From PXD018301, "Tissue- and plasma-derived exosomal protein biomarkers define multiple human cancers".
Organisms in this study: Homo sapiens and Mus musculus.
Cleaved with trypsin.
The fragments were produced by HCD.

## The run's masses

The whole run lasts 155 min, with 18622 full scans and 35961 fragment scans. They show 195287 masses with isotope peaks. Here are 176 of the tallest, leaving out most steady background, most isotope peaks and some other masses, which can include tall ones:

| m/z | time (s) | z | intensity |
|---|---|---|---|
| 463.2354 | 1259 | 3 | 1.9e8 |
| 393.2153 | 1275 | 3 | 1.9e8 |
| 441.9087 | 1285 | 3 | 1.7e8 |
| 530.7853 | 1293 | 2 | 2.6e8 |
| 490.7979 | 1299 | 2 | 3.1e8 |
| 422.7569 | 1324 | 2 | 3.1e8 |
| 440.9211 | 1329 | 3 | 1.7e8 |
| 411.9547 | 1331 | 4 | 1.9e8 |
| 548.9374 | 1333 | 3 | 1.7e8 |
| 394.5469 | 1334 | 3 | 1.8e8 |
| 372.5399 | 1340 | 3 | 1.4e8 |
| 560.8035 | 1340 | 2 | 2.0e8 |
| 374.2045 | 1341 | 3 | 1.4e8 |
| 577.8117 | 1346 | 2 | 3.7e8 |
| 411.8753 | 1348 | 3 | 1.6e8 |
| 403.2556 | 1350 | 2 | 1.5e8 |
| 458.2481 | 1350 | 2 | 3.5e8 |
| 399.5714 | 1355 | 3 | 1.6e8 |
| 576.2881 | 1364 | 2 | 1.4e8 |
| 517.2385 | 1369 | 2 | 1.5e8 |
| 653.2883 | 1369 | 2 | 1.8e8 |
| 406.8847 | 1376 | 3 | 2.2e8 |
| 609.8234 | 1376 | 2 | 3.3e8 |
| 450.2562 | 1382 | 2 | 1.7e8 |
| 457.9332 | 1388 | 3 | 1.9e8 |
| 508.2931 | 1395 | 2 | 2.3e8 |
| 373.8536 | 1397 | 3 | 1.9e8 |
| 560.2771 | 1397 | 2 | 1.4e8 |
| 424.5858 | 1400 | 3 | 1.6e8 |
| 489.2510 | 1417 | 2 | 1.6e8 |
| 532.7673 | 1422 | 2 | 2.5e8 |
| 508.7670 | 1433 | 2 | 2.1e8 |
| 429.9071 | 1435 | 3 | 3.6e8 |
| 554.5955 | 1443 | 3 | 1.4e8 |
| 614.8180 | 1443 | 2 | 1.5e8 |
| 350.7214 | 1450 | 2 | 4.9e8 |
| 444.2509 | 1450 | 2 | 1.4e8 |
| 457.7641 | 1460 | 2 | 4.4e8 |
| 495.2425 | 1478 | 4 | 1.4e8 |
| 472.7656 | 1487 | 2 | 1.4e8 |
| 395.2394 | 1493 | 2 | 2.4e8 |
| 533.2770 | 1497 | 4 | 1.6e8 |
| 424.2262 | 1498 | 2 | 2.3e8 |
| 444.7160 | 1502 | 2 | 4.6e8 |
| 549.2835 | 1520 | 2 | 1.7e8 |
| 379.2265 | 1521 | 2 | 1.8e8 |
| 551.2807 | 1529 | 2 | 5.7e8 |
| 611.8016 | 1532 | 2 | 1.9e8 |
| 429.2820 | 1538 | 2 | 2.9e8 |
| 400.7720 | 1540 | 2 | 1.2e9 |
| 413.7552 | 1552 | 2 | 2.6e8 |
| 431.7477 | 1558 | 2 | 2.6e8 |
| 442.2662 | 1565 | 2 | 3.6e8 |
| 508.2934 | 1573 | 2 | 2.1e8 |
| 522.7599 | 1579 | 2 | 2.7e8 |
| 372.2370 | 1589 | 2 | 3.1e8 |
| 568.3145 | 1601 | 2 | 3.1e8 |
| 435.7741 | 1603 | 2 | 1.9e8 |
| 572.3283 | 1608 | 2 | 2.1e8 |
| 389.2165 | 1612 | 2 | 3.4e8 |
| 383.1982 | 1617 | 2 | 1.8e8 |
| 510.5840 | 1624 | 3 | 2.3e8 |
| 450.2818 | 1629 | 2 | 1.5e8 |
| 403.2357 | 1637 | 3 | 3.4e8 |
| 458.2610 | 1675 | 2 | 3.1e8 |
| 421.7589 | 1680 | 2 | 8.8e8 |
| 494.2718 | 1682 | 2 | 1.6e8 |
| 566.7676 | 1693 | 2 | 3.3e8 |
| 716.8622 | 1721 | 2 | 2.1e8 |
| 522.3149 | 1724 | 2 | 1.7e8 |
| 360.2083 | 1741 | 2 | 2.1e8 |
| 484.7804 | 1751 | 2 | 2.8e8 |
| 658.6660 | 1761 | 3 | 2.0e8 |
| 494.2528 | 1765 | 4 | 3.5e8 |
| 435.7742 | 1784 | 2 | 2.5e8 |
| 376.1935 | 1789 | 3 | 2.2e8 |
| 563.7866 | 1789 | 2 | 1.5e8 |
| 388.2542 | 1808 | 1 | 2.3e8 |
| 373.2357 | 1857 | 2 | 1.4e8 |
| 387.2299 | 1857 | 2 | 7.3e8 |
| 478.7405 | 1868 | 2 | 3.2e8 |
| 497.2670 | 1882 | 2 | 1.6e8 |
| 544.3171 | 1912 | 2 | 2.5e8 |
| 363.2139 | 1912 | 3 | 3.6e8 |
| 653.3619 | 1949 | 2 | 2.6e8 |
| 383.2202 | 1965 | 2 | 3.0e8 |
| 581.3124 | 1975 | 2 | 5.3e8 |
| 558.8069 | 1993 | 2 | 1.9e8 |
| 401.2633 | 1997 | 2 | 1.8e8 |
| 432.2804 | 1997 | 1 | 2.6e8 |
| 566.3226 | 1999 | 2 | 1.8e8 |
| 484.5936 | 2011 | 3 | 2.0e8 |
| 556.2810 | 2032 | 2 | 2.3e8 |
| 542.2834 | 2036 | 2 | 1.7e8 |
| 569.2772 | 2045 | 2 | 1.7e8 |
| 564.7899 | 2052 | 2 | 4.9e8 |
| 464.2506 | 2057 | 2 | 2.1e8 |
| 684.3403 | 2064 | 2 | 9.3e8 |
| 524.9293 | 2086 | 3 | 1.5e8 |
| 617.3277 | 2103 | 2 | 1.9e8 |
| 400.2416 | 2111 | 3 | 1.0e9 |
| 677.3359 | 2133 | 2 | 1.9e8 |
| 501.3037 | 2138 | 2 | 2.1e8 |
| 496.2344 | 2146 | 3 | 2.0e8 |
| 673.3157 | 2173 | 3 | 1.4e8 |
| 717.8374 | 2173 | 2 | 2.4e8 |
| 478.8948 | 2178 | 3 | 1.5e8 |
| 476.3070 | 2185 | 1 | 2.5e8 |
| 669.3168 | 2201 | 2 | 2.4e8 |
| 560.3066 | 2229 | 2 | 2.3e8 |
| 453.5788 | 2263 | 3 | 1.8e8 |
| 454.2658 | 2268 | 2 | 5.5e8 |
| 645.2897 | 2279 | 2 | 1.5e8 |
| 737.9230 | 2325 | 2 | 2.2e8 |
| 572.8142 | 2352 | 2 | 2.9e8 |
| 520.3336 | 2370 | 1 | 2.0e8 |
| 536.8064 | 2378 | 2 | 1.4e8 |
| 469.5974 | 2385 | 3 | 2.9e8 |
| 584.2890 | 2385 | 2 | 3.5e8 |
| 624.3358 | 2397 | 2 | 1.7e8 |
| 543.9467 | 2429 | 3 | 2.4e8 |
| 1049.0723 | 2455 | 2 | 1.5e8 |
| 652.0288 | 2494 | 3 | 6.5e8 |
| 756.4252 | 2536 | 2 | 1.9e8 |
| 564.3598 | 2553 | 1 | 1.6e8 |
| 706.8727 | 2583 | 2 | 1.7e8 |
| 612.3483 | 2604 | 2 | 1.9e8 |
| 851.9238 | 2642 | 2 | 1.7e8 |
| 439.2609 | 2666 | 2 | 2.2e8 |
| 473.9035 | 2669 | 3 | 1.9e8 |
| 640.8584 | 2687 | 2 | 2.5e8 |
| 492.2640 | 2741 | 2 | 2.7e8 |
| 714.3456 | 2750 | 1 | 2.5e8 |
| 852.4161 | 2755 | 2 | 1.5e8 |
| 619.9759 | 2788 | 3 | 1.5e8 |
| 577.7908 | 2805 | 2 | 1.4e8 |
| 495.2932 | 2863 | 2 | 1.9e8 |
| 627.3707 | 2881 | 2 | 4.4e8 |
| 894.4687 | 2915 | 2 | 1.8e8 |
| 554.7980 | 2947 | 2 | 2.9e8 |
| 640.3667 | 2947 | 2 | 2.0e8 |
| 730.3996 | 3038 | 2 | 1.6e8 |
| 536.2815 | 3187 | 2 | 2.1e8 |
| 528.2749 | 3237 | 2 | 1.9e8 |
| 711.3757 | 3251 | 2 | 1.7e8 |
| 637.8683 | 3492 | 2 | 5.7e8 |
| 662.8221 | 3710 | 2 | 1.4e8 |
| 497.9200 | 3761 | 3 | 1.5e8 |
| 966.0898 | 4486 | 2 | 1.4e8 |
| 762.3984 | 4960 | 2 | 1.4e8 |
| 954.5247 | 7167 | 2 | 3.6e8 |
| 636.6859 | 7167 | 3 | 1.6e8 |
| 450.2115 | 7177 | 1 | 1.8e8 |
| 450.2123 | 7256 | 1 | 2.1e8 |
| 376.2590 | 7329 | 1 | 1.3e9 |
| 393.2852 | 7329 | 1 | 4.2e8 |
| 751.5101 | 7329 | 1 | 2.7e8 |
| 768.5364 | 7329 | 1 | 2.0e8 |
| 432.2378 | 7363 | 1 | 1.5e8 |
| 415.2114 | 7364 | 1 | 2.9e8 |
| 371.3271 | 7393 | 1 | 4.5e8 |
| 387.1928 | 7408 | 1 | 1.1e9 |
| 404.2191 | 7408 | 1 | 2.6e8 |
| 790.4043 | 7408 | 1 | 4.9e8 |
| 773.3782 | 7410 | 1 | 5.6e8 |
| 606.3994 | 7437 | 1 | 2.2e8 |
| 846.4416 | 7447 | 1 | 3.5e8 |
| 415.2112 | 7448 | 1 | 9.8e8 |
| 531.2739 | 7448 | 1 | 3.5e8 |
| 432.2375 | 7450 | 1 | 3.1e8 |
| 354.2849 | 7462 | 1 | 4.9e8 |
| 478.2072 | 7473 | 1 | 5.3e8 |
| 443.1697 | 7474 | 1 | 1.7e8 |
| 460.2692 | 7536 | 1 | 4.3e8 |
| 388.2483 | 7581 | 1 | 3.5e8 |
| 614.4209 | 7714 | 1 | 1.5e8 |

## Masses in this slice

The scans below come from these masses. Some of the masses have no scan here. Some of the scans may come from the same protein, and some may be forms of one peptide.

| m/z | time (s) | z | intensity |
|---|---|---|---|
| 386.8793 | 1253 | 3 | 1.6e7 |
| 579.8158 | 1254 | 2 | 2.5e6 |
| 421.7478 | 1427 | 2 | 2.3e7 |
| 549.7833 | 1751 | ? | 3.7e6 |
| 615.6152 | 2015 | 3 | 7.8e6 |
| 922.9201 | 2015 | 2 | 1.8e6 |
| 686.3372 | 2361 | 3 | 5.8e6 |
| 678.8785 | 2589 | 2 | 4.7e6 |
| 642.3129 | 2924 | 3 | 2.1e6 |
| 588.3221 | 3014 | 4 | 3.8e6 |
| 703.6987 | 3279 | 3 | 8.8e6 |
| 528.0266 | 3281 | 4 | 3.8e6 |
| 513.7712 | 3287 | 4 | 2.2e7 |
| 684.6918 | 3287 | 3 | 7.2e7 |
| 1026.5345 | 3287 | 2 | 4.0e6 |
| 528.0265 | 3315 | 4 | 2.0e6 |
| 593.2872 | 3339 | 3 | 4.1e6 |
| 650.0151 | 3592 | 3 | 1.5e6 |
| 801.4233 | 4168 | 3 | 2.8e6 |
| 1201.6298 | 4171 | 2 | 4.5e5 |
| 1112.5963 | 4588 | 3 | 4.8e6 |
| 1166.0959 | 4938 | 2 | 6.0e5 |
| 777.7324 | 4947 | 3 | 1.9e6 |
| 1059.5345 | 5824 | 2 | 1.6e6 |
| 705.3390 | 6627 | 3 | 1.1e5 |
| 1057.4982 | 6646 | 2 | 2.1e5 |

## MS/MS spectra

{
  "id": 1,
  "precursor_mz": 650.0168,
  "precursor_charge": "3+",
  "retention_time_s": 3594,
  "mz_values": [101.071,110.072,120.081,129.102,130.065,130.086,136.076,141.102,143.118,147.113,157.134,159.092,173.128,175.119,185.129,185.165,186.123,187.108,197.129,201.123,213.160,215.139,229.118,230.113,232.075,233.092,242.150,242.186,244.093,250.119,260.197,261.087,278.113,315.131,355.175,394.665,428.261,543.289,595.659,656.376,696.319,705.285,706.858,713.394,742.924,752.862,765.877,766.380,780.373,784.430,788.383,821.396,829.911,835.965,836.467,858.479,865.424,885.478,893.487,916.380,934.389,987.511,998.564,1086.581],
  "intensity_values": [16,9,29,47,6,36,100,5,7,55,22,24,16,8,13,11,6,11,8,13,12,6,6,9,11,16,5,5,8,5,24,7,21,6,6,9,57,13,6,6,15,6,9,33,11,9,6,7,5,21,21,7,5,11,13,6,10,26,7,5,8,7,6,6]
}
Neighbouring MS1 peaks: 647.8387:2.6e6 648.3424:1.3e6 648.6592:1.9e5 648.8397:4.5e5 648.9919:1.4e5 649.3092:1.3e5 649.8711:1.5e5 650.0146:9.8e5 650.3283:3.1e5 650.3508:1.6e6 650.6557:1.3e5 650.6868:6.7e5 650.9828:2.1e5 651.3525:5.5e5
Assignments: {"y1": 147.113, "y2": 260.197, "y12(2+)": 742.924, "y13(2+)": 835.965, "y14(3+)": 595.659, "b2": 278.113, "b10(2+)": 696.319, "b11(2+)": 752.862, "b12(2+)": 788.383, "y1-H2O": 129.102, "y1-NH3": 130.086, "y2-H2O": 242.186, "b2-NH3": 261.087, "a2": 250.119, "immonium Y": 136.076, "immonium W": 159.092, "y13(2+) 13C": 836.467}
Candidate sequences:
1. YNWK(cam)ENLDRDIALLK (outside chance)
2. YNWKENLD(cam)RDIALLK (outside chance)
3. YNWKENLDRD(cam)IALLK (outside chance)
4. YNWKE(cam)NLDRDIALLK (outside chance)
Source protein: Prothrombin (F2, P00735, Bos taurus), a common contaminant, if the peptide is right

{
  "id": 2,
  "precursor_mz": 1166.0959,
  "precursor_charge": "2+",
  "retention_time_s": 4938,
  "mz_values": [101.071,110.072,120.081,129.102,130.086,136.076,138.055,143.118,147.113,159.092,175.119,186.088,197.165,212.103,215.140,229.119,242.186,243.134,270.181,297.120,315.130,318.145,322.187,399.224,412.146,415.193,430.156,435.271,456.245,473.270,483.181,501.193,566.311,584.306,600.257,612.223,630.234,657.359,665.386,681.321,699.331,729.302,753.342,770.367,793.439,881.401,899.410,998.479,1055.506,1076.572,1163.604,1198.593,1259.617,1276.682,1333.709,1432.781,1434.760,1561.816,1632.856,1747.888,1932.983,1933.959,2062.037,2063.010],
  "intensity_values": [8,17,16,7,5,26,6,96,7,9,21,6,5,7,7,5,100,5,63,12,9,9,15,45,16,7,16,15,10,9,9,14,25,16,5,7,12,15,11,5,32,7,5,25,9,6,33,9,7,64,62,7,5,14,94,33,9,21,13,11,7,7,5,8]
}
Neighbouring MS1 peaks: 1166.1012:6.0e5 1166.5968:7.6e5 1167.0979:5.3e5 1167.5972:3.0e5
Assignments: {"y1": 175.119, "y2": 322.187, "y3": 435.271, "y4": 566.311, "y5": 665.386, "y6": 793.439, "y8": 1076.572, "y9": 1163.604, "y10": 1276.682, "y11": 1333.709, "y12": 1432.781, "y13": 1561.816, "y14": 1632.856, "y15": 1747.888, "b2": 270.181, "b3": 399.224, "b4": 456.245, "b5": 584.306, "b6": 699.331, "b7": 770.367, "b8": 899.410, "b9": 998.479, "b10": 1055.506, "b6-H2O": 681.321, "b7-NH3": 753.342, "b8-H2O": 881.401, "a1": 143.118, "a2": 242.186, "int. GQ": 186.088, "int. VE": 229.119, "int. EGQ-H2O": 297.120, "int. EGQ": 315.130, "int. EGQD": 430.156, "immonium Q": 101.071, "immonium F": 120.081, "immonium W": 159.092}
Candidate sequences:
1. (cam)-IVEGQDAEVGLSPWQVMLFR (favoured)
Source protein: Prothrombin (F2, P00735, Bos taurus), a common contaminant, if the peptide is right

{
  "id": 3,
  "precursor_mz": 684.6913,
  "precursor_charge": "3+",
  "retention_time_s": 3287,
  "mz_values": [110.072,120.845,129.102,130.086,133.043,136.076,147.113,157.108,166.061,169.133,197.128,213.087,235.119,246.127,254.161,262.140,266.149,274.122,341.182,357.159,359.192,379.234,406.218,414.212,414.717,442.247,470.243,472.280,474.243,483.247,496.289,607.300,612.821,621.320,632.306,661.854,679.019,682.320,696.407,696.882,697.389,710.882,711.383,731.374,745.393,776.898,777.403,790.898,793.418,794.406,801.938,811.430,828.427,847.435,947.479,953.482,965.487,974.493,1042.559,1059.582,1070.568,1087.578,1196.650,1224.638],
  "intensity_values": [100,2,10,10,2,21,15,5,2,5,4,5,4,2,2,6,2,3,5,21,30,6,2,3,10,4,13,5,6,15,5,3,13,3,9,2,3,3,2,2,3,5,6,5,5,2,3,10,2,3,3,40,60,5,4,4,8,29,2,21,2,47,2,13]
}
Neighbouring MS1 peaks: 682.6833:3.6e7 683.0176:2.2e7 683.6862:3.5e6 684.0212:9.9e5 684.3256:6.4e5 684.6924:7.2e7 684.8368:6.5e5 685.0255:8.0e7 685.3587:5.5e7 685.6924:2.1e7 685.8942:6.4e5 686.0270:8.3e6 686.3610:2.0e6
Assignments: {"y1": 147.113, "y2": 262.140, "y3": 359.192, "y4": 472.280, "y5": 632.306, "y6": 731.374, "y7": 828.427, "y7(2+)": 414.717, "y8": 965.487, "y8(2+)": 483.247, "y10(2+)": 621.320, "b2": 254.161, "b4": 496.289, "b6": 696.407, "b7": 811.430, "b7(2+)": 406.218, "b8": 974.493, "b9": 1087.578, "b10": 1224.638, "b10(2+)": 612.821, "b12(2+)": 710.882, "b13(2+)": 790.898, "b14(2+)": 847.435, "b16(2+)": 953.482, "y1-H2O": 129.102, "y1-NH3": 130.086, "y3-H2O": 341.182, "y8-H2O": 947.479, "y8-H2O(2+)": 474.243, "b7-H2O": 793.418, "b7-NH3": 794.406, "a9": 1059.582, "p-NH3(3+)": 679.019, "int. PV-CO": 169.133, "int. PV": 197.128, "int. PD": 213.087, "int. HP": 235.119, "int. C(cam)L-CO": 246.127, "int. C(cam)L": 274.122, "int. PVC(cam)": 357.159, "int. YIH": 414.212, "int. PVC(cam)L": 470.243, "int. PVC(cam)LPD": 682.320, "immonium H": 110.072, "immonium C(cam)": 133.043, "immonium Y": 136.076, "b12(2+) 13C": 711.383}
Candidate sequences:
1. RPIELSDYIHPVC(cam)LPDK (secure)
Source protein: Prothrombin (F2, P00735, Bos taurus), a common contaminant

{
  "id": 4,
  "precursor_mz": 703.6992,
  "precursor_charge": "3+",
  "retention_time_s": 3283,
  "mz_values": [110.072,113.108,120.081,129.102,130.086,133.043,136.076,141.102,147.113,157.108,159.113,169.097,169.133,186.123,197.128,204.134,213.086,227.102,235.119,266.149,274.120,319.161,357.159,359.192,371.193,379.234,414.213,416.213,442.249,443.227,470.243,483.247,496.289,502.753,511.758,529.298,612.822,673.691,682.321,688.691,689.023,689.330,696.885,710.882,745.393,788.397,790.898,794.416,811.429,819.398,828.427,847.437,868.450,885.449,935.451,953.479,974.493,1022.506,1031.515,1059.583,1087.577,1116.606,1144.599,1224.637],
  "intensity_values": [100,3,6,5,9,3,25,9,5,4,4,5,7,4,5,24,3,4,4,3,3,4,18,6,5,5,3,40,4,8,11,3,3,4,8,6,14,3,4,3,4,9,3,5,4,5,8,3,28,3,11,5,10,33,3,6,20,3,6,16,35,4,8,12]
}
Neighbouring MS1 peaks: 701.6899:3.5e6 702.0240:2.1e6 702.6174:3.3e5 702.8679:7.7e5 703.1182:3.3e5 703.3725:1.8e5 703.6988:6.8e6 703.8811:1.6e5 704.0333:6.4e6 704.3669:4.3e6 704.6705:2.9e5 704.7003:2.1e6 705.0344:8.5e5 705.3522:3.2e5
Relative to scan 3, this peptide measures about 57.02 Da heavier. The peaks in common include scan 3's b8, b9, b10, b10(2+), b12(2+), b13(2+), b14(2+) and y1. Shifted by that mass: that scan's y2 to 319.161, y3 to 416.213, y4 to 529.298, y5 to 689.330, y6 to 788.397.
Assignments: {"y1": 147.113, "y2": 319.161, "y3": 416.213, "y4": 529.298, "y5": 689.330, "y6": 788.397, "y7": 885.449, "y7(2+)": 443.227, "y8": 1022.506, "y8(2+)": 511.758, "b4": 496.289, "b7": 811.429, "b8": 974.493, "b9": 1087.577, "b10": 1224.637, "b10(2+)": 612.822, "b12(2+)": 710.882, "b13(2+)": 790.898, "b14(2+)": 847.437, "y1-H2O": 129.102, "y1-NH3": 130.086, "y8-H2O(2+)": 502.753, "a9": 1059.583, "int. PV-CO": 169.133, "int. PV": 197.128, "int. HP": 235.119, "int. C(cam)L": 274.120, "int. PVC(cam)": 357.159, "int. YIH": 414.213, "int. PVC(cam)L": 470.243, "immonium H": 110.072, "immonium C(cam)": 133.043, "immonium Y": 136.076}
Candidate sequences:
1. RPIELSDYIHPVC(cam)LPD(cam)K (uncertain)
2. RPIELSDYIHPVC(cam)LPDK(cam) (outside chance)
Source protein: Prothrombin (F2, P00735, Bos taurus), a common contaminant, if the peptide is right

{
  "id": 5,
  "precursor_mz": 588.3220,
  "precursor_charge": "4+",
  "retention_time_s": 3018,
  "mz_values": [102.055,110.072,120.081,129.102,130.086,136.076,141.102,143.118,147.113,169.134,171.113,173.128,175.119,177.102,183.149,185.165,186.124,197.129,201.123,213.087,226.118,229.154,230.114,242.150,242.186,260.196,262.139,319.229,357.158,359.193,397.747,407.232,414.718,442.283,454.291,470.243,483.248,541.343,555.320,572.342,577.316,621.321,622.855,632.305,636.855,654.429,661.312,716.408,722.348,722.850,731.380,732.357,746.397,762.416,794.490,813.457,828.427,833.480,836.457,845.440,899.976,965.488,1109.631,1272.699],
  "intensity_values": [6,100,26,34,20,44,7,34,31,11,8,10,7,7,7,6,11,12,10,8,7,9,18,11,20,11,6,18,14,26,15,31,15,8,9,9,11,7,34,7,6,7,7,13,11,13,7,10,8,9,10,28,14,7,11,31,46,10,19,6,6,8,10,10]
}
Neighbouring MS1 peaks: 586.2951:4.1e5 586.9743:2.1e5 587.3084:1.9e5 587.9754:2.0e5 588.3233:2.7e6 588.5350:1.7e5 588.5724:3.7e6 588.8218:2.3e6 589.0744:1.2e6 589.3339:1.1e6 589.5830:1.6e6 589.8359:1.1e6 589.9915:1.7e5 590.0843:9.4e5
Assignments: {"y1": 147.113, "y2": 262.139, "y3": 359.193, "y5": 632.305, "y6": 731.380, "y7": 828.427, "y7(2+)": 414.718, "y8": 965.488, "y8(2+)": 483.248, "y10(2+)": 621.321, "y12(2+)": 722.348, "b1": 171.113, "b6": 794.490, "b6(2+)": 397.747, "b7(2+)": 454.291, "b9": 1109.631, "b9(2+)": 555.320, "b10": 1272.699, "b10(2+)": 636.855, "y1-H2O": 129.102, "y1-NH3": 130.086, "b2-H2O(2+)": 141.102, "a1": 143.118, "int. PV-CO": 169.134, "int. LS-CO": 173.128, "int. PV": 197.129, "int. LS": 201.123, "int. PD": 213.087, "int. PVC(cam)": 357.158, "int. PVC(cam)L": 470.243, "immonium E": 102.055, "immonium H": 110.072, "immonium Y": 136.076, "y12(2+) 13C": 722.850}
Candidate sequences:
1. (cam)-LKRPIELSDYIHPVC(cam)LPDK (uncertain)
2. LKRPIE(cam)LSDYIHPVC(cam)LPDK (outside chance)
3. LK(cam)RPIELSDYIHPVC(cam)LPDK (outside chance)
Source protein: Prothrombin (F2, P00735, Bos taurus), a common contaminant, if the peptide is right

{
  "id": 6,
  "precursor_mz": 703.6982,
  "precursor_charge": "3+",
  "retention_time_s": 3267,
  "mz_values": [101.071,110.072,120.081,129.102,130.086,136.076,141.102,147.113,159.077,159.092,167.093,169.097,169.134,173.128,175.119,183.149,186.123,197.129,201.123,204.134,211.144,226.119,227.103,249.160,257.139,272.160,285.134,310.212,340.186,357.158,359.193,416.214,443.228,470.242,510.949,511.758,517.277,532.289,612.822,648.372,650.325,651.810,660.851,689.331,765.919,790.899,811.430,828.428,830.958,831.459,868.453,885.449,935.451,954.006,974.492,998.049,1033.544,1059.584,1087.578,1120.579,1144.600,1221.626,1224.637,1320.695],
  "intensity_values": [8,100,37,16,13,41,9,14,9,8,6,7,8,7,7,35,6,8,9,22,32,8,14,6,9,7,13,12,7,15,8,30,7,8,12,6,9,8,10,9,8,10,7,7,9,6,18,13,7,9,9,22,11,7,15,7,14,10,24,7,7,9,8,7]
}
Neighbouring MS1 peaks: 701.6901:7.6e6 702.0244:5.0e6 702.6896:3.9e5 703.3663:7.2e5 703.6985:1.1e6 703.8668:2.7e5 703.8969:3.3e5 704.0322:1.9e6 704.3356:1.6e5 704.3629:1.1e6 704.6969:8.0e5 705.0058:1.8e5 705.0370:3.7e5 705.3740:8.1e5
Relative to scan 3, the neutral mass is about 57.02 Da heavier. The peaks in common include scan 3's b7, b8, b9, b10, b10(2+), b13(2+) and y1. Moved by the same mass, divided by the ion's charge: scan 3's y3 to 416.214, y5 to 689.331, y7 to 885.449, y7(2+) to 443.228, y8(2+) to 511.758.
Assignments: {"y1": 147.113, "y3": 416.214, "y5": 689.331, "y7": 885.449, "y7(2+)": 443.228, "y8(2+)": 511.758, "b7": 811.430, "b8": 974.492, "b9": 1087.578, "b10": 1224.637, "b10(2+)": 612.822, "b13(2+)": 790.899, "y1-H2O": 129.102, "y1-NH3": 130.086, "b3-H2O(2+)": 175.119, "a9": 1059.584, "int. PIE": 340.186, "int. PVC(cam)": 357.158, "int. PVC(cam)L": 470.242, "immonium H": 110.072, "immonium Y": 136.076}
Candidate sequences:
1. RPIELSDYIHPVC(cam)LPD(cam)K (favoured)
Source protein: Prothrombin (F2, P00735, Bos taurus), a common contaminant, if the peptide is right

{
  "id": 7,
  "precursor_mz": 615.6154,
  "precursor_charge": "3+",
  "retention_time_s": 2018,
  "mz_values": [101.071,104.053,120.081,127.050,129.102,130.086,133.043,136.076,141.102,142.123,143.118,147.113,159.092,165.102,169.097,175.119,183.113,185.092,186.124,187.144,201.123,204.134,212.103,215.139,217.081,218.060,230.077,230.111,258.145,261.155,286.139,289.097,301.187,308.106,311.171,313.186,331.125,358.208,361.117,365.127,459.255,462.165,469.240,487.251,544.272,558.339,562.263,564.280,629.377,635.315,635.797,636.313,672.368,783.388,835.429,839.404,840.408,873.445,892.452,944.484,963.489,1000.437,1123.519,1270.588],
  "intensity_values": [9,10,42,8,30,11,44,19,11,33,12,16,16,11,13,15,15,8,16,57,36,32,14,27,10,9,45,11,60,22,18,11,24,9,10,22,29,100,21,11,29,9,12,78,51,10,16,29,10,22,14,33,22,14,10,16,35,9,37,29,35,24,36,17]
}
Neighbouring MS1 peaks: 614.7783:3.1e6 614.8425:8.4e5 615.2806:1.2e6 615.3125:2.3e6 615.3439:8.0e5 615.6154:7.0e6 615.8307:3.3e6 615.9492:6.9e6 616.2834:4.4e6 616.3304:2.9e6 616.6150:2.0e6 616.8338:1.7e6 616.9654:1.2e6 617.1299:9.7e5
Assignments: {"y1": 147.113, "y2": 204.134, "y5": 487.251, "y6": 672.368, "y7": 835.429, "y8": 892.452, "y9": 963.489, "y10": 1123.519, "y10(2+)": 562.263, "y11": 1270.588, "y11(2+)": 635.797, "b2": 215.139, "y1-H2O": 129.102, "y1-NH3": 130.086, "y2-H2O": 186.124, "y5-H2O": 469.240, "a2": 187.144, "int. C(cam)AG": 289.097, "int. TDN": 331.125, "int. DNM": 361.117, "int. TDNM": 462.165, "immonium M": 104.053, "immonium F": 120.081, "immonium C(cam)": 133.043, "immonium Y": 136.076}
Candidate sequences:
1. ITDNMFC(cam)AGYK(cam)PGEGK (favoured)
2. ITDNMFC(cam)AGYKPGE(cam)GK (outside chance)
Source protein: Prothrombin (F2, P00735, Bos taurus), a common contaminant, if the peptide is right

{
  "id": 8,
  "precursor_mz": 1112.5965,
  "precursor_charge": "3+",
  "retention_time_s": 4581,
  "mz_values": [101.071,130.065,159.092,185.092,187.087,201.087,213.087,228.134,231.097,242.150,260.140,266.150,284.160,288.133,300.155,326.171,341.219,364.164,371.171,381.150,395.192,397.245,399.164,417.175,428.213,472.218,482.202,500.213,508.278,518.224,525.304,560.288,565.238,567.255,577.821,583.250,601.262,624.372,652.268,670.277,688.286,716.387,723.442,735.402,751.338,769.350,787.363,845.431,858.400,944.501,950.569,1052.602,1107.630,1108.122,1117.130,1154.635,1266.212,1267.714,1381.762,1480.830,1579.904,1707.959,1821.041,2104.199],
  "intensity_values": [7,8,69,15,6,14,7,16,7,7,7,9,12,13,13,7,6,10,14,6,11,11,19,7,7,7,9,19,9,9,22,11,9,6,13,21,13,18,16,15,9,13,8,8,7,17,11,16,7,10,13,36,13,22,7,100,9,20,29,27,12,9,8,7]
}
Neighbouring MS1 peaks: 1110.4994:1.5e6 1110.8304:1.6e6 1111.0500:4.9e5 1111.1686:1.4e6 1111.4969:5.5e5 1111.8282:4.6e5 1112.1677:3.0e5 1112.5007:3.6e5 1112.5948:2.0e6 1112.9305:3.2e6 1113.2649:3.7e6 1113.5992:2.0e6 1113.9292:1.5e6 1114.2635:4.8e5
Assignments: nothing assigned
Candidate sequences: no peptide assigned

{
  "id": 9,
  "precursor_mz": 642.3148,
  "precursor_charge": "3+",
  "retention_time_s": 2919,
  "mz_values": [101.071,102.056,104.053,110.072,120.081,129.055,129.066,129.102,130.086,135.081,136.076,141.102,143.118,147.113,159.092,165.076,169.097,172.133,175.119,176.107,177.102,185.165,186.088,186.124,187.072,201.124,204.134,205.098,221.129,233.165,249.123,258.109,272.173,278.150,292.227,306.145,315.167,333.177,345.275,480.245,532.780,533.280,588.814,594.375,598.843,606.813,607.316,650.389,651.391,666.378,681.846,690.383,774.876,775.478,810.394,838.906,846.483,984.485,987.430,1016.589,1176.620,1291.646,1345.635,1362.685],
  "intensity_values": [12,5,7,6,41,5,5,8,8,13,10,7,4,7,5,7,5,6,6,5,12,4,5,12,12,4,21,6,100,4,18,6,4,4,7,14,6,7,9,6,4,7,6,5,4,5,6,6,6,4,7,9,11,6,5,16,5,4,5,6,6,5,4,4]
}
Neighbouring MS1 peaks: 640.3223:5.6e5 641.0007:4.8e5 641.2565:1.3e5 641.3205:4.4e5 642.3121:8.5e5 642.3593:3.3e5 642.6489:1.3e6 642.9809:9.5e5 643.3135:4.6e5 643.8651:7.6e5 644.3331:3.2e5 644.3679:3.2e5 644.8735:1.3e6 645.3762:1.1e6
Assignments: {"y1": 147.113, "y2": 333.177, "y3": 480.245, "y5": 690.383, "y6": 846.483, "y8": 1016.589, "y9": 1176.620, "y9(2+)": 588.814, "y10": 1291.646, "y11": 1362.685, "y11(2+)": 681.846, "y13(2+)": 774.876, "y14(2+)": 810.394, "y15(2+)": 838.906, "b2": 249.123, "b3": 306.145, "y1-H2O": 129.102, "y1-NH3": 130.086, "y2-H2O": 315.167, "a2": 221.129, "a3": 278.150, "int. GA-CO": 101.071, "int. GA": 129.066, "int. FG-CO": 177.102, "int. GAG": 186.088, "int. GE": 187.072, "int. FG": 205.098, "int. AGE": 258.109, "immonium E": 102.056, "immonium F": 120.081}
Candidate sequences:
1. TFGAGEADC(cam)GLRPLFE(cam)K (favoured)
2. TFGAGEADC(cam)GLRPLFEK(cam) (outside chance)
Source protein: Prothrombin (F2, P00735, Bos taurus), a common contaminant, if the peptide is right

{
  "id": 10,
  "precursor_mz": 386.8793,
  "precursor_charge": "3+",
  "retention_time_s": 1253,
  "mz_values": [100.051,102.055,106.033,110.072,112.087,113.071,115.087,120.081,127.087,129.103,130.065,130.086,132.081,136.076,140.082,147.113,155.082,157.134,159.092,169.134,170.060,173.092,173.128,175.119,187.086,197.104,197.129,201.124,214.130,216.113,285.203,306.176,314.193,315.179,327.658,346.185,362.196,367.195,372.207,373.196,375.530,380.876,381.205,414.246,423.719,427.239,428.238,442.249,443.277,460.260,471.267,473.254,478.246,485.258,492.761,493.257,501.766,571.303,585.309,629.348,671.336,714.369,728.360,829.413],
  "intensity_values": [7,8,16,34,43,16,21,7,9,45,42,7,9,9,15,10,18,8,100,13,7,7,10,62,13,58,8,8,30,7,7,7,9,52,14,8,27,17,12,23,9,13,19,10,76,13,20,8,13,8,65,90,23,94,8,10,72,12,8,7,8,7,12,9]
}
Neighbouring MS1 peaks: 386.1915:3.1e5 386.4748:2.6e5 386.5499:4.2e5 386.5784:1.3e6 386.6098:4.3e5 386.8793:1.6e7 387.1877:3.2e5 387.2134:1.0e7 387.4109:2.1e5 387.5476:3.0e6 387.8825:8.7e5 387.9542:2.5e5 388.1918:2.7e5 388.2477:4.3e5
Assignments: {"y1": 175.119, "y6(2+)": 373.196, "y7(2+)": 423.719, "y8(2+)": 473.254, "b2": 214.130, "b4": 414.246, "b5": 471.267, "b7": 714.369, "b9(2+)": 492.761, "y2-NH3": 314.193, "y3-NH3": 428.238, "y4-NH3": 485.258, "y5-NH3": 671.336, "y6-NH3": 728.360, "y7-NH3": 829.413, "b2-NH3": 197.104, "a3": 285.203, "p-H2O(3+)": 380.876, "p-NH3(3+)": 381.205, "int. VT-CO": 173.128, "int. VT": 201.124, "immonium R-NH3": 112.087, "immonium W": 159.092}
Candidate sequences:
1. GRVTGWGNRR (secure)
Source protein: Prothrombin (F2, P00735, Bos taurus), a common contaminant

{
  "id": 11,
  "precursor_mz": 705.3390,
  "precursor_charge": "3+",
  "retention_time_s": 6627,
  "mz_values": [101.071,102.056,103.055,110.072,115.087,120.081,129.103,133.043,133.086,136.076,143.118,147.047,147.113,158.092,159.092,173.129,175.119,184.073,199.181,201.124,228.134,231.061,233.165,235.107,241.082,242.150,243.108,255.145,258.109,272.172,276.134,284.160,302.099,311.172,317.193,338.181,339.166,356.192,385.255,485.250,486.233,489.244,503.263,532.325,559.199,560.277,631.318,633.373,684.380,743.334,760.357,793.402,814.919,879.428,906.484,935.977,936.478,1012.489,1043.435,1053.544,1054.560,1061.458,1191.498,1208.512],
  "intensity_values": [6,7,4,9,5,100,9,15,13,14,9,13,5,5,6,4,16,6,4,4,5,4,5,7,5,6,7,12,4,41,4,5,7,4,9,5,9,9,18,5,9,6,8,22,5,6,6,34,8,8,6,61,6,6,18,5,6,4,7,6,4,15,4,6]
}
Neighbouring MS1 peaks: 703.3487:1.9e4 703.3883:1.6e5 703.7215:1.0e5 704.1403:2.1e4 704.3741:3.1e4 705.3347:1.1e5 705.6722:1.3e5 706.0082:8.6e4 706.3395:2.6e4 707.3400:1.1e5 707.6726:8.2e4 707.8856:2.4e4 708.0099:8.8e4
Assignments: {"y1": 175.119, "y2": 272.172, "y3": 385.255, "y4": 532.325, "y5": 633.373, "y5(2+)": 317.193, "y6": 793.402, "y7": 906.484, "y8": 1053.544, "b2": 243.108, "b3": 356.192, "b4": 503.263, "b5": 631.318, "b6": 760.357, "b9": 1061.458, "b10": 1208.512, "y1-NH3": 158.092, "y2-NH3": 255.145, "b3-H2O": 338.181, "b3-NH3": 339.166, "b4-H2O": 485.250, "b4-NH3": 486.233, "b6-NH3": 743.334, "b9-H2O": 1043.435, "b10-NH3": 1191.498, "a1": 101.071, "int. NL": 228.134, "int. DD": 231.061, "int. QE": 258.109, "int. FQ": 276.134, "int. ADD": 302.099, "immonium E": 102.056, "immonium F": 120.081, "immonium C(cam)": 133.043}
Candidate sequences:
1. QNLFQEADDFLC(cam)TFLPR (secure)
Source protein: Proteasome activator complex subunit 2 (Psme2, P97372)

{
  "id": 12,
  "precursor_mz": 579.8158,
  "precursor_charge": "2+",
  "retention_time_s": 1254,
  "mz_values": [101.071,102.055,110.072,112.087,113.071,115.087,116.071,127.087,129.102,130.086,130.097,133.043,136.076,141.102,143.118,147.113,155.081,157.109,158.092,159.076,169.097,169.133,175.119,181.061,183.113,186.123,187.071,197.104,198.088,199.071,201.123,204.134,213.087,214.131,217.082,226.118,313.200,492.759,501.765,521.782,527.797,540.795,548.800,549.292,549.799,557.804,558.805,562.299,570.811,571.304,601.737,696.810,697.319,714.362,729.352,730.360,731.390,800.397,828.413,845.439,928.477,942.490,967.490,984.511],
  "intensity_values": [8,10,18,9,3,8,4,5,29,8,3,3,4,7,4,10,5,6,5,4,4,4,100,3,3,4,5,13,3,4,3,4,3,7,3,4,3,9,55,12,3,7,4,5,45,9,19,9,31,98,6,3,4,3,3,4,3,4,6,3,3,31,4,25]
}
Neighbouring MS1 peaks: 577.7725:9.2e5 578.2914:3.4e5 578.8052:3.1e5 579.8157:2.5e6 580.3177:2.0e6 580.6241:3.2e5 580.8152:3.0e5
The same neutral mass as scan 10, in a different charge state and at about the same time. The peaks in common include that scan's b2, b7, b9(2+) and y1.
Assignments: {"y1": 175.119, "b2": 214.131, "b3": 313.200, "b7": 714.362, "b8": 828.413, "b9": 984.511, "b9(2+)": 492.759, "y1-H2O": 157.109, "y1-NH3": 158.092, "y8-NH3": 928.477, "b2-NH3": 197.104, "b9-NH3": 967.490, "p-H2O(2+)": 570.811, "p-NH3(2+)": 571.304, "int. TG": 159.076, "int. VT-H2O": 183.113, "int. VT": 201.123, "immonium R-NH3": 112.087}
Candidate sequences:
1. GRVTGWGNRR (probable)
Source protein: Prothrombin (F2, P00735, Bos taurus), a common contaminant

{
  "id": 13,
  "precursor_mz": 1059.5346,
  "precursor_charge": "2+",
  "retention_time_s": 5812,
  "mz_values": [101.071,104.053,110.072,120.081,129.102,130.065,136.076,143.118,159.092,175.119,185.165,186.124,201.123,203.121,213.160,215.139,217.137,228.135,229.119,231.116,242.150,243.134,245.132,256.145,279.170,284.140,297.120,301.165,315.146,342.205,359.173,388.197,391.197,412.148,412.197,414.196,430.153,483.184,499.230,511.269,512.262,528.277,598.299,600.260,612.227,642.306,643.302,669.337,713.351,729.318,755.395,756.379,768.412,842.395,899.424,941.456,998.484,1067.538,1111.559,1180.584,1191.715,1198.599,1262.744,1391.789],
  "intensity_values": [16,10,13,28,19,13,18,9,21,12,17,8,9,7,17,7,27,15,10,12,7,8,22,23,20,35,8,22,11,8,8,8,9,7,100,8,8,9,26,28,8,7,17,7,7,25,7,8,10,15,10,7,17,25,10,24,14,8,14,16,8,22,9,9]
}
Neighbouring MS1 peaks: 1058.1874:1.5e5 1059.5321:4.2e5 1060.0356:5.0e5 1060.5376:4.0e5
Assignments: {"y2": 279.170, "b2": 213.160, "b3": 342.205, "b6": 642.306, "b7": 713.351, "b8": 842.395, "b9": 941.456, "b10": 998.484, "b11": 1111.559, "b12": 1198.599, "b12-H2O": 1180.584, "a2": 185.165, "int. QVM": 359.173, "int. PWQ": 412.197, "int. VEGQ": 414.196, "int. SPWQ": 499.230, "int. PWQV": 511.269, "int. PWQVML": 755.395, "immonium Q": 101.071, "immonium M": 104.053, "immonium F": 120.081, "immonium W": 159.092}
Candidate sequences:
1. IVEGQDAEVGLSPWQVMLF (secure)
Source protein: Prothrombin (F2, P00735, Bos taurus), a common contaminant

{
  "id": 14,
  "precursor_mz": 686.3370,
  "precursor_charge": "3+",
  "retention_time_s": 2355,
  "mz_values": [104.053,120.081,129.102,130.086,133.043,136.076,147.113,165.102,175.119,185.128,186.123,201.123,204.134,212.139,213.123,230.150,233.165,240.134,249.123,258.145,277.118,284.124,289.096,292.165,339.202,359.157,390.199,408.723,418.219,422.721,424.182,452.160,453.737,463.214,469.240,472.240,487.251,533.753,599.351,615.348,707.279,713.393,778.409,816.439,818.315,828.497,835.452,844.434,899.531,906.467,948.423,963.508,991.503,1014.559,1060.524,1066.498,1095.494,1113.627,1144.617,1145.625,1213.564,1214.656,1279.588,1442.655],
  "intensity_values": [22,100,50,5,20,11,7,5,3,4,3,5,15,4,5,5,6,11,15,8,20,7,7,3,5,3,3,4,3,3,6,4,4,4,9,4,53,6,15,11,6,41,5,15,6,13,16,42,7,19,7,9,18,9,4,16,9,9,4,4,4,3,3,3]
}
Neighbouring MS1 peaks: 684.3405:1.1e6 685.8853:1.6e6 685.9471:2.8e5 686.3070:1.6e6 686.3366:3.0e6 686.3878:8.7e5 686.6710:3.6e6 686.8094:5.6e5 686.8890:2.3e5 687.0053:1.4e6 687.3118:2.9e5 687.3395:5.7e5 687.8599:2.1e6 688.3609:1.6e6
Assignments: {"y1": 147.113, "y2": 204.134, "y4": 390.199, "y5": 487.251, "y6": 615.348, "y7": 778.409, "y8(2+)": 418.219, "y9": 906.467, "y9(2+)": 453.737, "y10": 1066.498, "y10(2+)": 533.753, "y11": 1213.564, "b5": 599.351, "b6": 713.393, "b7": 844.434, "b7(2+)": 422.721, "b8": 991.503, "b11": 1279.588, "b12": 1442.655, "y1-H2O": 129.102, "y1-NH3": 130.086, "y2-H2O": 186.123, "y5-H2O": 469.240, "a7": 816.439, "a8": 963.508, "int. PGE": 284.124, "int. C(cam)AG": 289.096, "int. YK": 292.165, "int. C(cam)AGY": 452.160, "immonium M": 104.053, "immonium F": 120.081, "immonium C(cam)": 133.043, "immonium Y": 136.076}
Candidate sequences:
1. IRITDNMFC(cam)AGYKPGEGK (secure)
Source protein: Prothrombin (F2, P00735, Bos taurus), a common contaminant
Likely interfering peptide: FEFIQDESGGDK (2+), giving b2 277.118, y5 463.214, y7 707.279, y9 948.423, y10 1095.494

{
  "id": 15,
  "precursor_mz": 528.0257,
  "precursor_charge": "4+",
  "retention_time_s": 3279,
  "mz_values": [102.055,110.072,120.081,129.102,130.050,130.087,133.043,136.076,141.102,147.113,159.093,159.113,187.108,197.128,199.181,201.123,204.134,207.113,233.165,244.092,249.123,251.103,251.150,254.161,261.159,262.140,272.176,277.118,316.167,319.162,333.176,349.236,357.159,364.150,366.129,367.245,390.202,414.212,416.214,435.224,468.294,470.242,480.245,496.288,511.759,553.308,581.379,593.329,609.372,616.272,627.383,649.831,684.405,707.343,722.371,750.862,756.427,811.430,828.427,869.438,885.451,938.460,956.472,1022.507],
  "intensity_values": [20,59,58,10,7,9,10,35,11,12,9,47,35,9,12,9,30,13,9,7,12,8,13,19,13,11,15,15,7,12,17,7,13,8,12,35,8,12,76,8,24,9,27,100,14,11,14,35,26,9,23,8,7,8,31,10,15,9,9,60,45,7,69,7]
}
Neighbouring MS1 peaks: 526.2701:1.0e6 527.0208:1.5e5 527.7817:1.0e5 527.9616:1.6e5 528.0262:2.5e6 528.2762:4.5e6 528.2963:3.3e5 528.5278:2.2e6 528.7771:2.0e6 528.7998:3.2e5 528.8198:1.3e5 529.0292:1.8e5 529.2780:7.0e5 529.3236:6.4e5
Against scan 3, the neutral mass is about 57.02 Da heavier. Recurring here: scan 3's b2, b4, b7 and y1. Moved by the same mass, divided by the ion's charge: that scan's y2 to 319.162, y3 to 416.214, y7 to 885.451, y8 to 1022.507, y8(2+) to 511.759.
Assignments: {"y1": 147.113, "y2": 319.162, "y3": 416.214, "y7": 885.451, "y8": 1022.507, "y8(2+)": 511.759, "y10(2+)": 649.831, "y11(2+)": 707.343, "y12(2+)": 750.862, "b2": 254.161, "b3": 367.245, "b4": 496.288, "b5": 609.372, "b7": 811.430, "y1-H2O": 129.102, "y1-NH3": 130.087, "b3-H2O": 349.236, "a4": 468.294, "a5": 581.379, "int. PV": 197.128, "int. LS": 201.123, "int. IH": 251.150, "int. PVC(cam)": 357.159, "int. SDY": 366.129, "int. YIH": 414.212, "int. PVC(cam)L": 470.242, "immonium E": 102.055, "immonium H": 110.072, "immonium C(cam)": 133.043, "immonium Y": 136.076}
Candidate sequences:
1. RPIELSDYIHPVC(cam)LPD(cam)K (favoured)
2. RPIELSDYIHPVC(cam)LPDK(cam) (outside chance)
Source protein: Prothrombin (F2, P00735, Bos taurus), a common contaminant, if the peptide is right

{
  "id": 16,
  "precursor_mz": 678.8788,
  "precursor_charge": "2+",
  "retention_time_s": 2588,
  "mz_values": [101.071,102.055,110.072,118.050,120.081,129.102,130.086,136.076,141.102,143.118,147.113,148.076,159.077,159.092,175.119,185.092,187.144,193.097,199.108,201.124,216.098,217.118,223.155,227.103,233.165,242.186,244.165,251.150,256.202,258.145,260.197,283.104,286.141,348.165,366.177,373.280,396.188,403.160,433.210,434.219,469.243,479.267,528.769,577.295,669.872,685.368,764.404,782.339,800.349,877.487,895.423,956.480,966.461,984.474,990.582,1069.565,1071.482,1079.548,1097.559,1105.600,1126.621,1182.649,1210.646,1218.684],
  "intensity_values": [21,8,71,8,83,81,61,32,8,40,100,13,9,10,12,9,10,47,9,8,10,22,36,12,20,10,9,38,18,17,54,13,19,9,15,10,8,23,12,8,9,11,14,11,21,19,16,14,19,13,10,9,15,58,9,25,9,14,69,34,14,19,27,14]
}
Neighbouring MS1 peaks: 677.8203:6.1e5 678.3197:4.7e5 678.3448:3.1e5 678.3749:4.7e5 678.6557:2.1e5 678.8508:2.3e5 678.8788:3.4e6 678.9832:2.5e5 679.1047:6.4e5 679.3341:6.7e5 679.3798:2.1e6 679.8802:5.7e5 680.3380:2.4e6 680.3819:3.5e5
Assignments: {"y1": 147.113, "y2": 260.197, "y3": 373.280, "b6": 800.349, "b8": 984.474, "b9": 1097.559, "b10": 1210.646, "y1-H2O": 129.102, "y1-NH3": 130.086, "y2-H2O": 242.186, "b2-H2O": 283.104, "b3-H2O": 396.188, "b6-H2O": 782.339, "b7-H2O": 895.423, "b8-H2O": 966.461, "b9-H2O": 1079.548, "a1": 159.077, "a8": 956.480, "a9": 1069.565, "a10": 1182.649, "p-H2O(2+)": 669.872}
Candidate sequences:
1. E(cam)NLDRDIALLK (outside chance)
2. (cam)-ENLDRDIALLK (outside chance)
Source protein: Prothrombin (F2, P00735, Bos taurus), a common contaminant, if the peptide is right

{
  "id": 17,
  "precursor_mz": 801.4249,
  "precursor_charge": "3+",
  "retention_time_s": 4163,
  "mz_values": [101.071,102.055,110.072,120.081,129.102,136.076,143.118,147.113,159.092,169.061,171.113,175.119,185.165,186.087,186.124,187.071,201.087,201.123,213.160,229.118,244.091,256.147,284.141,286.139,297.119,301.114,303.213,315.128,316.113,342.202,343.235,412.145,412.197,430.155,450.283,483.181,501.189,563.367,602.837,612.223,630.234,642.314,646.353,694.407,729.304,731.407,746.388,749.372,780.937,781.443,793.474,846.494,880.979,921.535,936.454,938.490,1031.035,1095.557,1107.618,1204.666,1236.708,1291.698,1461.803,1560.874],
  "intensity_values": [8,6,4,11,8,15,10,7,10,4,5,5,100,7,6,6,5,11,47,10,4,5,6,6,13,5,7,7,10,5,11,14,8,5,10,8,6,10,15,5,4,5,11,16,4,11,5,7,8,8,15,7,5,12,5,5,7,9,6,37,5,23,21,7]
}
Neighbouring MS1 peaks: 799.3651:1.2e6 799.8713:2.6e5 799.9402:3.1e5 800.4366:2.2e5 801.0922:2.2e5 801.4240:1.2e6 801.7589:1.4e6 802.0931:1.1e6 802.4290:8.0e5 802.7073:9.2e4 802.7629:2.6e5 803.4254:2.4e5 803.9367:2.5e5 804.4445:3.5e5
Against scan 13, this peptide measures about 284.20 Da heavier. The peaks in common include scan 13's b2, b3 and b6. Shifted by that mass: scan 13's y2 to 563.367 (y4 here).
Assignments: {"y1": 147.113, "y2": 303.213, "y3": 450.283, "y4": 563.367, "y5": 694.407, "y6": 793.474, "y7": 921.535, "y8": 1107.618, "y9": 1204.666, "y9(2+)": 602.837, "y10": 1291.698, "y10(2+)": 646.353, "y12": 1461.803, "y12(2+)": 731.407, "y13": 1560.874, "y13(2+)": 780.937, "y15(2+)": 880.979, "y16(2+)": 938.490, "y18(2+)": 1031.035, "y19(2+)": 1095.557, "b2": 213.160, "b3": 342.202, "b6": 642.314, "y1-H2O": 129.102, "a2": 185.165, "int. GL-CO": 143.118, "int. EG-H2O": 169.061, "int. GL": 171.113, "int. GQ": 186.087, "int. EG": 187.071, "int. AE": 201.087, "int. LS": 201.123, "int. VE": 229.118, "int. QD": 244.091, "int. PW": 284.141, "int. VEG": 286.139, "int. EGQ-H2O": 297.119, "int. GQD": 301.114, "int. EGQ": 315.128, "int. DAE": 316.113, "int. PWQ": 412.197, "int. EGQD": 430.155, "immonium Q": 101.071, "immonium E": 102.055, "immonium F": 120.081, "immonium W": 159.092, "y13(2+) 13C": 781.443}
Candidate sequences:
1. IVEGQDAEVGLSPWQVMLFRK (secure)
Source protein: Prothrombin (F2, P00735, Bos taurus), a common contaminant

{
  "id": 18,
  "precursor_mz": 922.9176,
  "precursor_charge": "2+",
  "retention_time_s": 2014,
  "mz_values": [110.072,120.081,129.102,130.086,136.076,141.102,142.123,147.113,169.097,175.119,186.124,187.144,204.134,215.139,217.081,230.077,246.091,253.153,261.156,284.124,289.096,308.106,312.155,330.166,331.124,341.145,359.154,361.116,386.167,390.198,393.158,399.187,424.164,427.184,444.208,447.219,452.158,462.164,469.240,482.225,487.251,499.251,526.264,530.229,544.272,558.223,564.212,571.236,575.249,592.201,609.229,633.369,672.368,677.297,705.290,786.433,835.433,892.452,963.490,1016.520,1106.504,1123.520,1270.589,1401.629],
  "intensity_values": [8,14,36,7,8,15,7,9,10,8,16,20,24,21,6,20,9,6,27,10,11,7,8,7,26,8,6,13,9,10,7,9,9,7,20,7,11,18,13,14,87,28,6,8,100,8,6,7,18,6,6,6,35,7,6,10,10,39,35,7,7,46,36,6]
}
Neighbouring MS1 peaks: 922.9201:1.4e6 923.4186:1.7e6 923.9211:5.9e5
Assignments: {"y1": 147.113, "y2": 204.134, "y3": 390.198, "y4": 447.219, "y5": 544.272, "y6": 672.368, "y7": 835.433, "y8": 892.452, "y9": 963.490, "y10": 1123.520, "y11": 1270.589, "y12": 1401.629, "b2": 215.139, "b3": 330.166, "b4": 444.208, "b5": 575.249, "y1-H2O": 129.102, "y1-NH3": 130.086, "y2-H2O": 186.124, "y5-H2O": 526.264, "b3-H2O": 312.155, "b4-NH3": 427.184, "b5-NH3": 558.223, "b6-NH3": 705.290, "a2": 187.144, "int. TD": 217.081, "int. DN": 230.077, "int. NM": 246.091, "int. C(cam)AG": 289.096, "int. FC(cam)": 308.106, "int. TDN": 331.124, "int. PGE(cam)": 341.145, "int. DNM": 361.116, "int. NMF": 393.158, "int. C(cam)AGY": 452.158, "int. TDNM": 462.164, "int. KPGE(cam)": 469.240, "immonium F": 120.081, "immonium Y": 136.076}
Candidate sequences:
1. ITDNMFC(cam)AGYKPGE(cam)GK (uncertain)
2. ITDNMFC(cam)AGYK(cam)PGEGK (outside chance)
Source protein: Prothrombin (F2, P00735, Bos taurus), a common contaminant, if the peptide is right

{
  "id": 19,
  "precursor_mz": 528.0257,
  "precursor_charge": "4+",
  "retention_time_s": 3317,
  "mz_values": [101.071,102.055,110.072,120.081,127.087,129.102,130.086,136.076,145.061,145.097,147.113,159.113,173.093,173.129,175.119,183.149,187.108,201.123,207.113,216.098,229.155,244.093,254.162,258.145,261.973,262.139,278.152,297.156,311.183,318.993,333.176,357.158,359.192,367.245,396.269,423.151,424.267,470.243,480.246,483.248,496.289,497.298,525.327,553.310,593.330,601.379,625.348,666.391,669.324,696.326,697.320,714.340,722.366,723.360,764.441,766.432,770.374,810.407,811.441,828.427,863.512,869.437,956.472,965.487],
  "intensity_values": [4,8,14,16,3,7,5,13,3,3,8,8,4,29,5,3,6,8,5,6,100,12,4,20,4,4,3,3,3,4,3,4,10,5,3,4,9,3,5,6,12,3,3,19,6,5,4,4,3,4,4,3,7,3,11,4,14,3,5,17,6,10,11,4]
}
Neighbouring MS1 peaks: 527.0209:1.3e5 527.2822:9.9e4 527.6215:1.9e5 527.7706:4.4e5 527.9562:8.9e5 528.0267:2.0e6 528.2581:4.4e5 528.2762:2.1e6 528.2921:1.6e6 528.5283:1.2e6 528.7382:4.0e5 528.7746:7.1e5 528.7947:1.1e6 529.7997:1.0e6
Against scan 3, the neutral mass is about 57.02 Da heavier. Shared peaks include scan 3's y1, y2, y3, y7, y8 and y8(2+). Shifted by that mass: scan 3's b2 to 311.183, b4 to 553.310.
Assignments: {"y1": 147.113, "y2": 262.139, "y3": 359.192, "y7": 828.427, "y8": 965.487, "y8(2+)": 483.248, "b2": 311.183, "b3": 424.267, "b4": 553.310, "b5": 666.391, "y1-H2O": 129.102, "y1-NH3": 130.086, "y13-NH3(2+)": 770.374, "a3": 396.269, "int. PVC(cam)": 357.158, "int. PVC(cam)L": 470.243, "immonium E": 102.055, "immonium H": 110.072, "immonium Y": 136.076}
Candidate sequences:
1. (cam)-RPIELSDYIHPVC(cam)LPDK (favoured)
2. RPIE(cam)LSDYIHPVC(cam)LPDK (outside chance)
Source protein: Prothrombin (F2, P00735, Bos taurus), a common contaminant, if the peptide is right

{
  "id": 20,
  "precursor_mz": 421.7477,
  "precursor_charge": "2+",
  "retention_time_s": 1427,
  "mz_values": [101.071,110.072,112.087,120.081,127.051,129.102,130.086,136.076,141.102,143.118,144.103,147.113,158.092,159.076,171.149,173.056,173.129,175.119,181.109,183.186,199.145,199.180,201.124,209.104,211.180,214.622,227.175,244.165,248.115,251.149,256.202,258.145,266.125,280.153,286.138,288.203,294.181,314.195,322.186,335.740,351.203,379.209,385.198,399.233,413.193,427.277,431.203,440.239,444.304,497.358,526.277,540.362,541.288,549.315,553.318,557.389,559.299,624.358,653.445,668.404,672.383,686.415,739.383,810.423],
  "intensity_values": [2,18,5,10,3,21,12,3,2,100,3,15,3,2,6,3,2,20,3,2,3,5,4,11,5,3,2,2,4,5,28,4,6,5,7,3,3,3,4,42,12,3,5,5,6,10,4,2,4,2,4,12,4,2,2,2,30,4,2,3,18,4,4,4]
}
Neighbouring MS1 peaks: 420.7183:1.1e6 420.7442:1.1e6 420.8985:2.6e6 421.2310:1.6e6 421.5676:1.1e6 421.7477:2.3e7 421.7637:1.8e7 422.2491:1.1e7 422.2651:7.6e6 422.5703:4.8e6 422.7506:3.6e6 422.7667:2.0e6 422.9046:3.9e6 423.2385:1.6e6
Assignments: {"y1": 147.113, "y2": 294.181, "y3": 351.203, "y5": 559.299, "y5(2+)": 280.153, "y6": 672.383, "b5": 549.315, "y1-H2O": 129.102, "y1-NH3": 130.086, "a1": 143.118, "a2": 256.202, "int. HA-CO": 181.109, "int. HA": 209.104, "int. LH": 251.149, "int. HAG": 266.125, "int. LHA": 322.186, "int. LHAG": 379.209, "int. HAGF": 413.193, "immonium H": 110.072, "immonium F": 120.081}
Candidate sequences:
1. (cam)-LLHAGFK (probable)
Source protein: Prothrombin (F2, P00735, Bos taurus), a common contaminant

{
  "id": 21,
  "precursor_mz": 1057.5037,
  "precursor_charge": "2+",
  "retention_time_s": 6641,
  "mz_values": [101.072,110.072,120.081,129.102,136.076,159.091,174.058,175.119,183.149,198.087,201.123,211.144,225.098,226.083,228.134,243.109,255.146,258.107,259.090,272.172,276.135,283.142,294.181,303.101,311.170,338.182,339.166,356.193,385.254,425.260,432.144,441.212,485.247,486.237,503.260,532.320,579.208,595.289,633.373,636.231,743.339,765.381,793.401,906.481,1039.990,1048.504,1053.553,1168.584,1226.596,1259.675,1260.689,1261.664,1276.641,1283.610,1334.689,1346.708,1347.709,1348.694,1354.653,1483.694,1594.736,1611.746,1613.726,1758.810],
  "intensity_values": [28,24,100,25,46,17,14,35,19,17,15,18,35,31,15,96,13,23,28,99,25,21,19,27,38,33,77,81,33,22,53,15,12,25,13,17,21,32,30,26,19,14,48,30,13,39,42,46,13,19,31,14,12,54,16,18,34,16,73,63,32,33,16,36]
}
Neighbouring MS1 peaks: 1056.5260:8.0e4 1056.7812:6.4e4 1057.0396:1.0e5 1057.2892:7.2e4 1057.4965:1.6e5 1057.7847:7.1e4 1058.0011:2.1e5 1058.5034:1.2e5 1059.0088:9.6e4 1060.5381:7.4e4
The same neutral mass as scan 11, at another charge and at about the same time. Shared peaks include that scan's y1, y2, y3, y4, y5, y6, y7 and y8.
Assignments: {"y1": 175.119, "y2": 272.172, "y3": 385.254, "y4": 532.320, "y5": 633.373, "y6": 793.401, "y7": 906.481, "y8": 1053.553, "y9": 1168.584, "y10": 1283.610, "y11": 1354.653, "y12": 1483.694, "y13": 1611.746, "y14": 1758.810, "b2": 243.109, "b3": 356.193, "b4": 503.260, "y2-NH3": 255.146, "y13-NH3": 1594.736, "b2-H2O": 225.098, "b2-NH3": 226.083, "b3-H2O": 338.182, "b3-NH3": 339.166, "b4-H2O": 485.247, "b4-NH3": 486.237, "b6-NH3": 743.339, "a1": 101.072, "p-H2O(2+)": 1048.504, "int. LP-CO": 183.149, "int. LP": 211.144, "int. NL": 228.134, "int. QE": 258.107, "int. FQ": 276.135, "immonium F": 120.081}
Candidate sequences:
1. QNLFQEADDFLC(cam)TFLPR (secure)
Source protein: Proteasome activator complex subunit 2 (Psme2, P97372)

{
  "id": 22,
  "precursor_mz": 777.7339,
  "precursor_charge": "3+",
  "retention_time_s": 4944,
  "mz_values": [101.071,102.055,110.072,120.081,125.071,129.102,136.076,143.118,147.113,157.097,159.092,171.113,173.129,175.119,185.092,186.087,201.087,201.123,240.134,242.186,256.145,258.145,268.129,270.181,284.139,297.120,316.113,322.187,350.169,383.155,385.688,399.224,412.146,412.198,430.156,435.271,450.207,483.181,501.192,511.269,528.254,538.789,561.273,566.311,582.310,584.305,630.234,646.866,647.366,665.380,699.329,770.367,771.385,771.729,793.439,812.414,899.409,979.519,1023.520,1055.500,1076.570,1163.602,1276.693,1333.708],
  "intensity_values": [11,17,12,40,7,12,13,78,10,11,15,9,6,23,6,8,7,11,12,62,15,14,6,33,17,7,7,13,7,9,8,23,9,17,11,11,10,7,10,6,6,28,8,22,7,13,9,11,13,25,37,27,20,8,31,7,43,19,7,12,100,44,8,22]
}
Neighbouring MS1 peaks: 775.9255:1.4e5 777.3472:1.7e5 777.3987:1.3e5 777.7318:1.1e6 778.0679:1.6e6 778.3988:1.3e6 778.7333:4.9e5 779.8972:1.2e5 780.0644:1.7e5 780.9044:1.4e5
Assignments: {"y1": 175.119, "y2": 322.187, "y3": 435.271, "y4": 566.311, "y5": 665.380, "y6": 793.439, "y7": 979.519, "y8": 1076.570, "y8(2+)": 538.789, "y9": 1163.602, "y9(2+)": 582.310, "y10": 1276.693, "y11": 1333.708, "b1": 171.113, "b2": 270.181, "b3": 399.224, "b5": 584.305, "b6": 699.329, "b7": 770.367, "b8": 899.409, "b10": 1055.500, "a1": 143.118, "a2": 242.186, "p-H2O(3+)": 771.729, "int. VG-CO": 129.102, "int. VG": 157.097, "int. LS-CO": 173.129, "int. SP": 185.092, "int. GQ": 186.087, "int. AE": 201.087, "int. LS": 201.123, "int. GLS-H2O": 240.134, "int. PW-CO": 256.145, "int. GLS": 258.145, "int. PW": 284.139, "int. DAE": 316.113, "int. PWQ": 412.198, "int. EGQD": 430.156, "int. PWQV": 511.269, "immonium Q": 101.071, "immonium E": 102.055, "immonium F": 120.081, "immonium W": 159.092}
Candidate sequences:
1. (cam)-IVEGQDAEVGLSPWQVMLFR (probable)
Source protein: Prothrombin (F2, P00735, Bos taurus), a common contaminant

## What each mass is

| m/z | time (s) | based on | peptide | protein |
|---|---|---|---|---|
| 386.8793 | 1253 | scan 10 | GRVTGWGNRR | F2 of Bos taurus, a contaminant |
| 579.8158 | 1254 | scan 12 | GRVTGWGNRR | F2 of Bos taurus, a contaminant |
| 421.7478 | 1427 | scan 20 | (cam)-LLHAGFK | F2 of Bos taurus, a contaminant |
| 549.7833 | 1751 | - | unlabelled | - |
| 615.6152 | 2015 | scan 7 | ITDNMFC(cam)AGYK(cam)PGEGK (uncertain) | F2 of Bos taurus, a contaminant, if the peptide is right |
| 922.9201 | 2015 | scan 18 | ITDNMFC(cam)AGYKPGE(cam)GK (uncertain) | F2 of Bos taurus, a contaminant, if the peptide is right |
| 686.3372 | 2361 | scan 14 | IRITDNMFC(cam)AGYKPGEGK | F2 of Bos taurus, a contaminant |
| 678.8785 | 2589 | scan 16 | E(cam)NLDRDIALLK (only a guess) | F2 of Bos taurus, a contaminant, if the peptide is right |
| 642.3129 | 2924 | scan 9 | TFGAGEADC(cam)GLRPLFE(cam)K (uncertain) | F2 of Bos taurus, a contaminant, if the peptide is right |
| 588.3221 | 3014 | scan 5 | (cam)-LKRPIELSDYIHPVC(cam)LPDK (only a guess) | F2 of Bos taurus, a contaminant, if the peptide is right |
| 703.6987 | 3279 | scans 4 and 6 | RPIELSDYIHPVC(cam)LPD(cam)K (uncertain) | F2 of Bos taurus, a contaminant, if the peptide is right |
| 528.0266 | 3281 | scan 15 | RPIELSDYIHPVC(cam)LPD(cam)K (uncertain) | F2 of Bos taurus, a contaminant, if the peptide is right |
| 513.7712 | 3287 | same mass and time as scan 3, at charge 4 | RPIELSDYIHPVC(cam)LPDK | F2 of Bos taurus, a contaminant |
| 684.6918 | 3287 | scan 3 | RPIELSDYIHPVC(cam)LPDK | F2 of Bos taurus, a contaminant |
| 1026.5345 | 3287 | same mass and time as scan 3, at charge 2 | RPIELSDYIHPVC(cam)LPDK | F2 of Bos taurus, a contaminant |
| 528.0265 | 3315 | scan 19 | (cam)-RPIELSDYIHPVC(cam)LPDK (uncertain) | F2 of Bos taurus, a contaminant, if the peptide is right |
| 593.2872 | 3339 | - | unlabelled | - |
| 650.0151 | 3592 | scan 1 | YNWK(cam)ENLDRDIALLK (only a guess) | F2 of Bos taurus, a contaminant, if the peptide is right |
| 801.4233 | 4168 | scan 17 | IVEGQDAEVGLSPWQVMLFRK | F2 of Bos taurus, a contaminant |
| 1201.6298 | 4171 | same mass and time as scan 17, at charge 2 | IVEGQDAEVGLSPWQVMLFRK | F2 of Bos taurus, a contaminant |
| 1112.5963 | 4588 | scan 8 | unlabelled | - |
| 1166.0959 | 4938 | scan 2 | (cam)-IVEGQDAEVGLSPWQVMLFR (uncertain) | F2 of Bos taurus, a contaminant, if the peptide is right |
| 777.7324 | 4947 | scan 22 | (cam)-IVEGQDAEVGLSPWQVMLFR | F2 of Bos taurus, a contaminant |
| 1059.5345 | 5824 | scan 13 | IVEGQDAEVGLSPWQVMLF | F2 of Bos taurus, a contaminant |
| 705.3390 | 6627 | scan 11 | QNLFQEADDFLC(cam)TFLPR | Psme2 |
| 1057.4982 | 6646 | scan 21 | QNLFQEADDFLC(cam)TFLPR | Psme2 |

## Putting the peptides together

- Scans 3, 10, 12, 13, 14, 17, 20 and 22: 7 peptides of Prothrombin (F2, P00735, Bos taurus), a common contaminant. These scans cover residues 367-387, 473-489, 495-511 and 545-562 of its 625 residues. Scans 1, 2, 4, 5, 6, 7, 9, 15, 16, 18 and 19 may belong here too.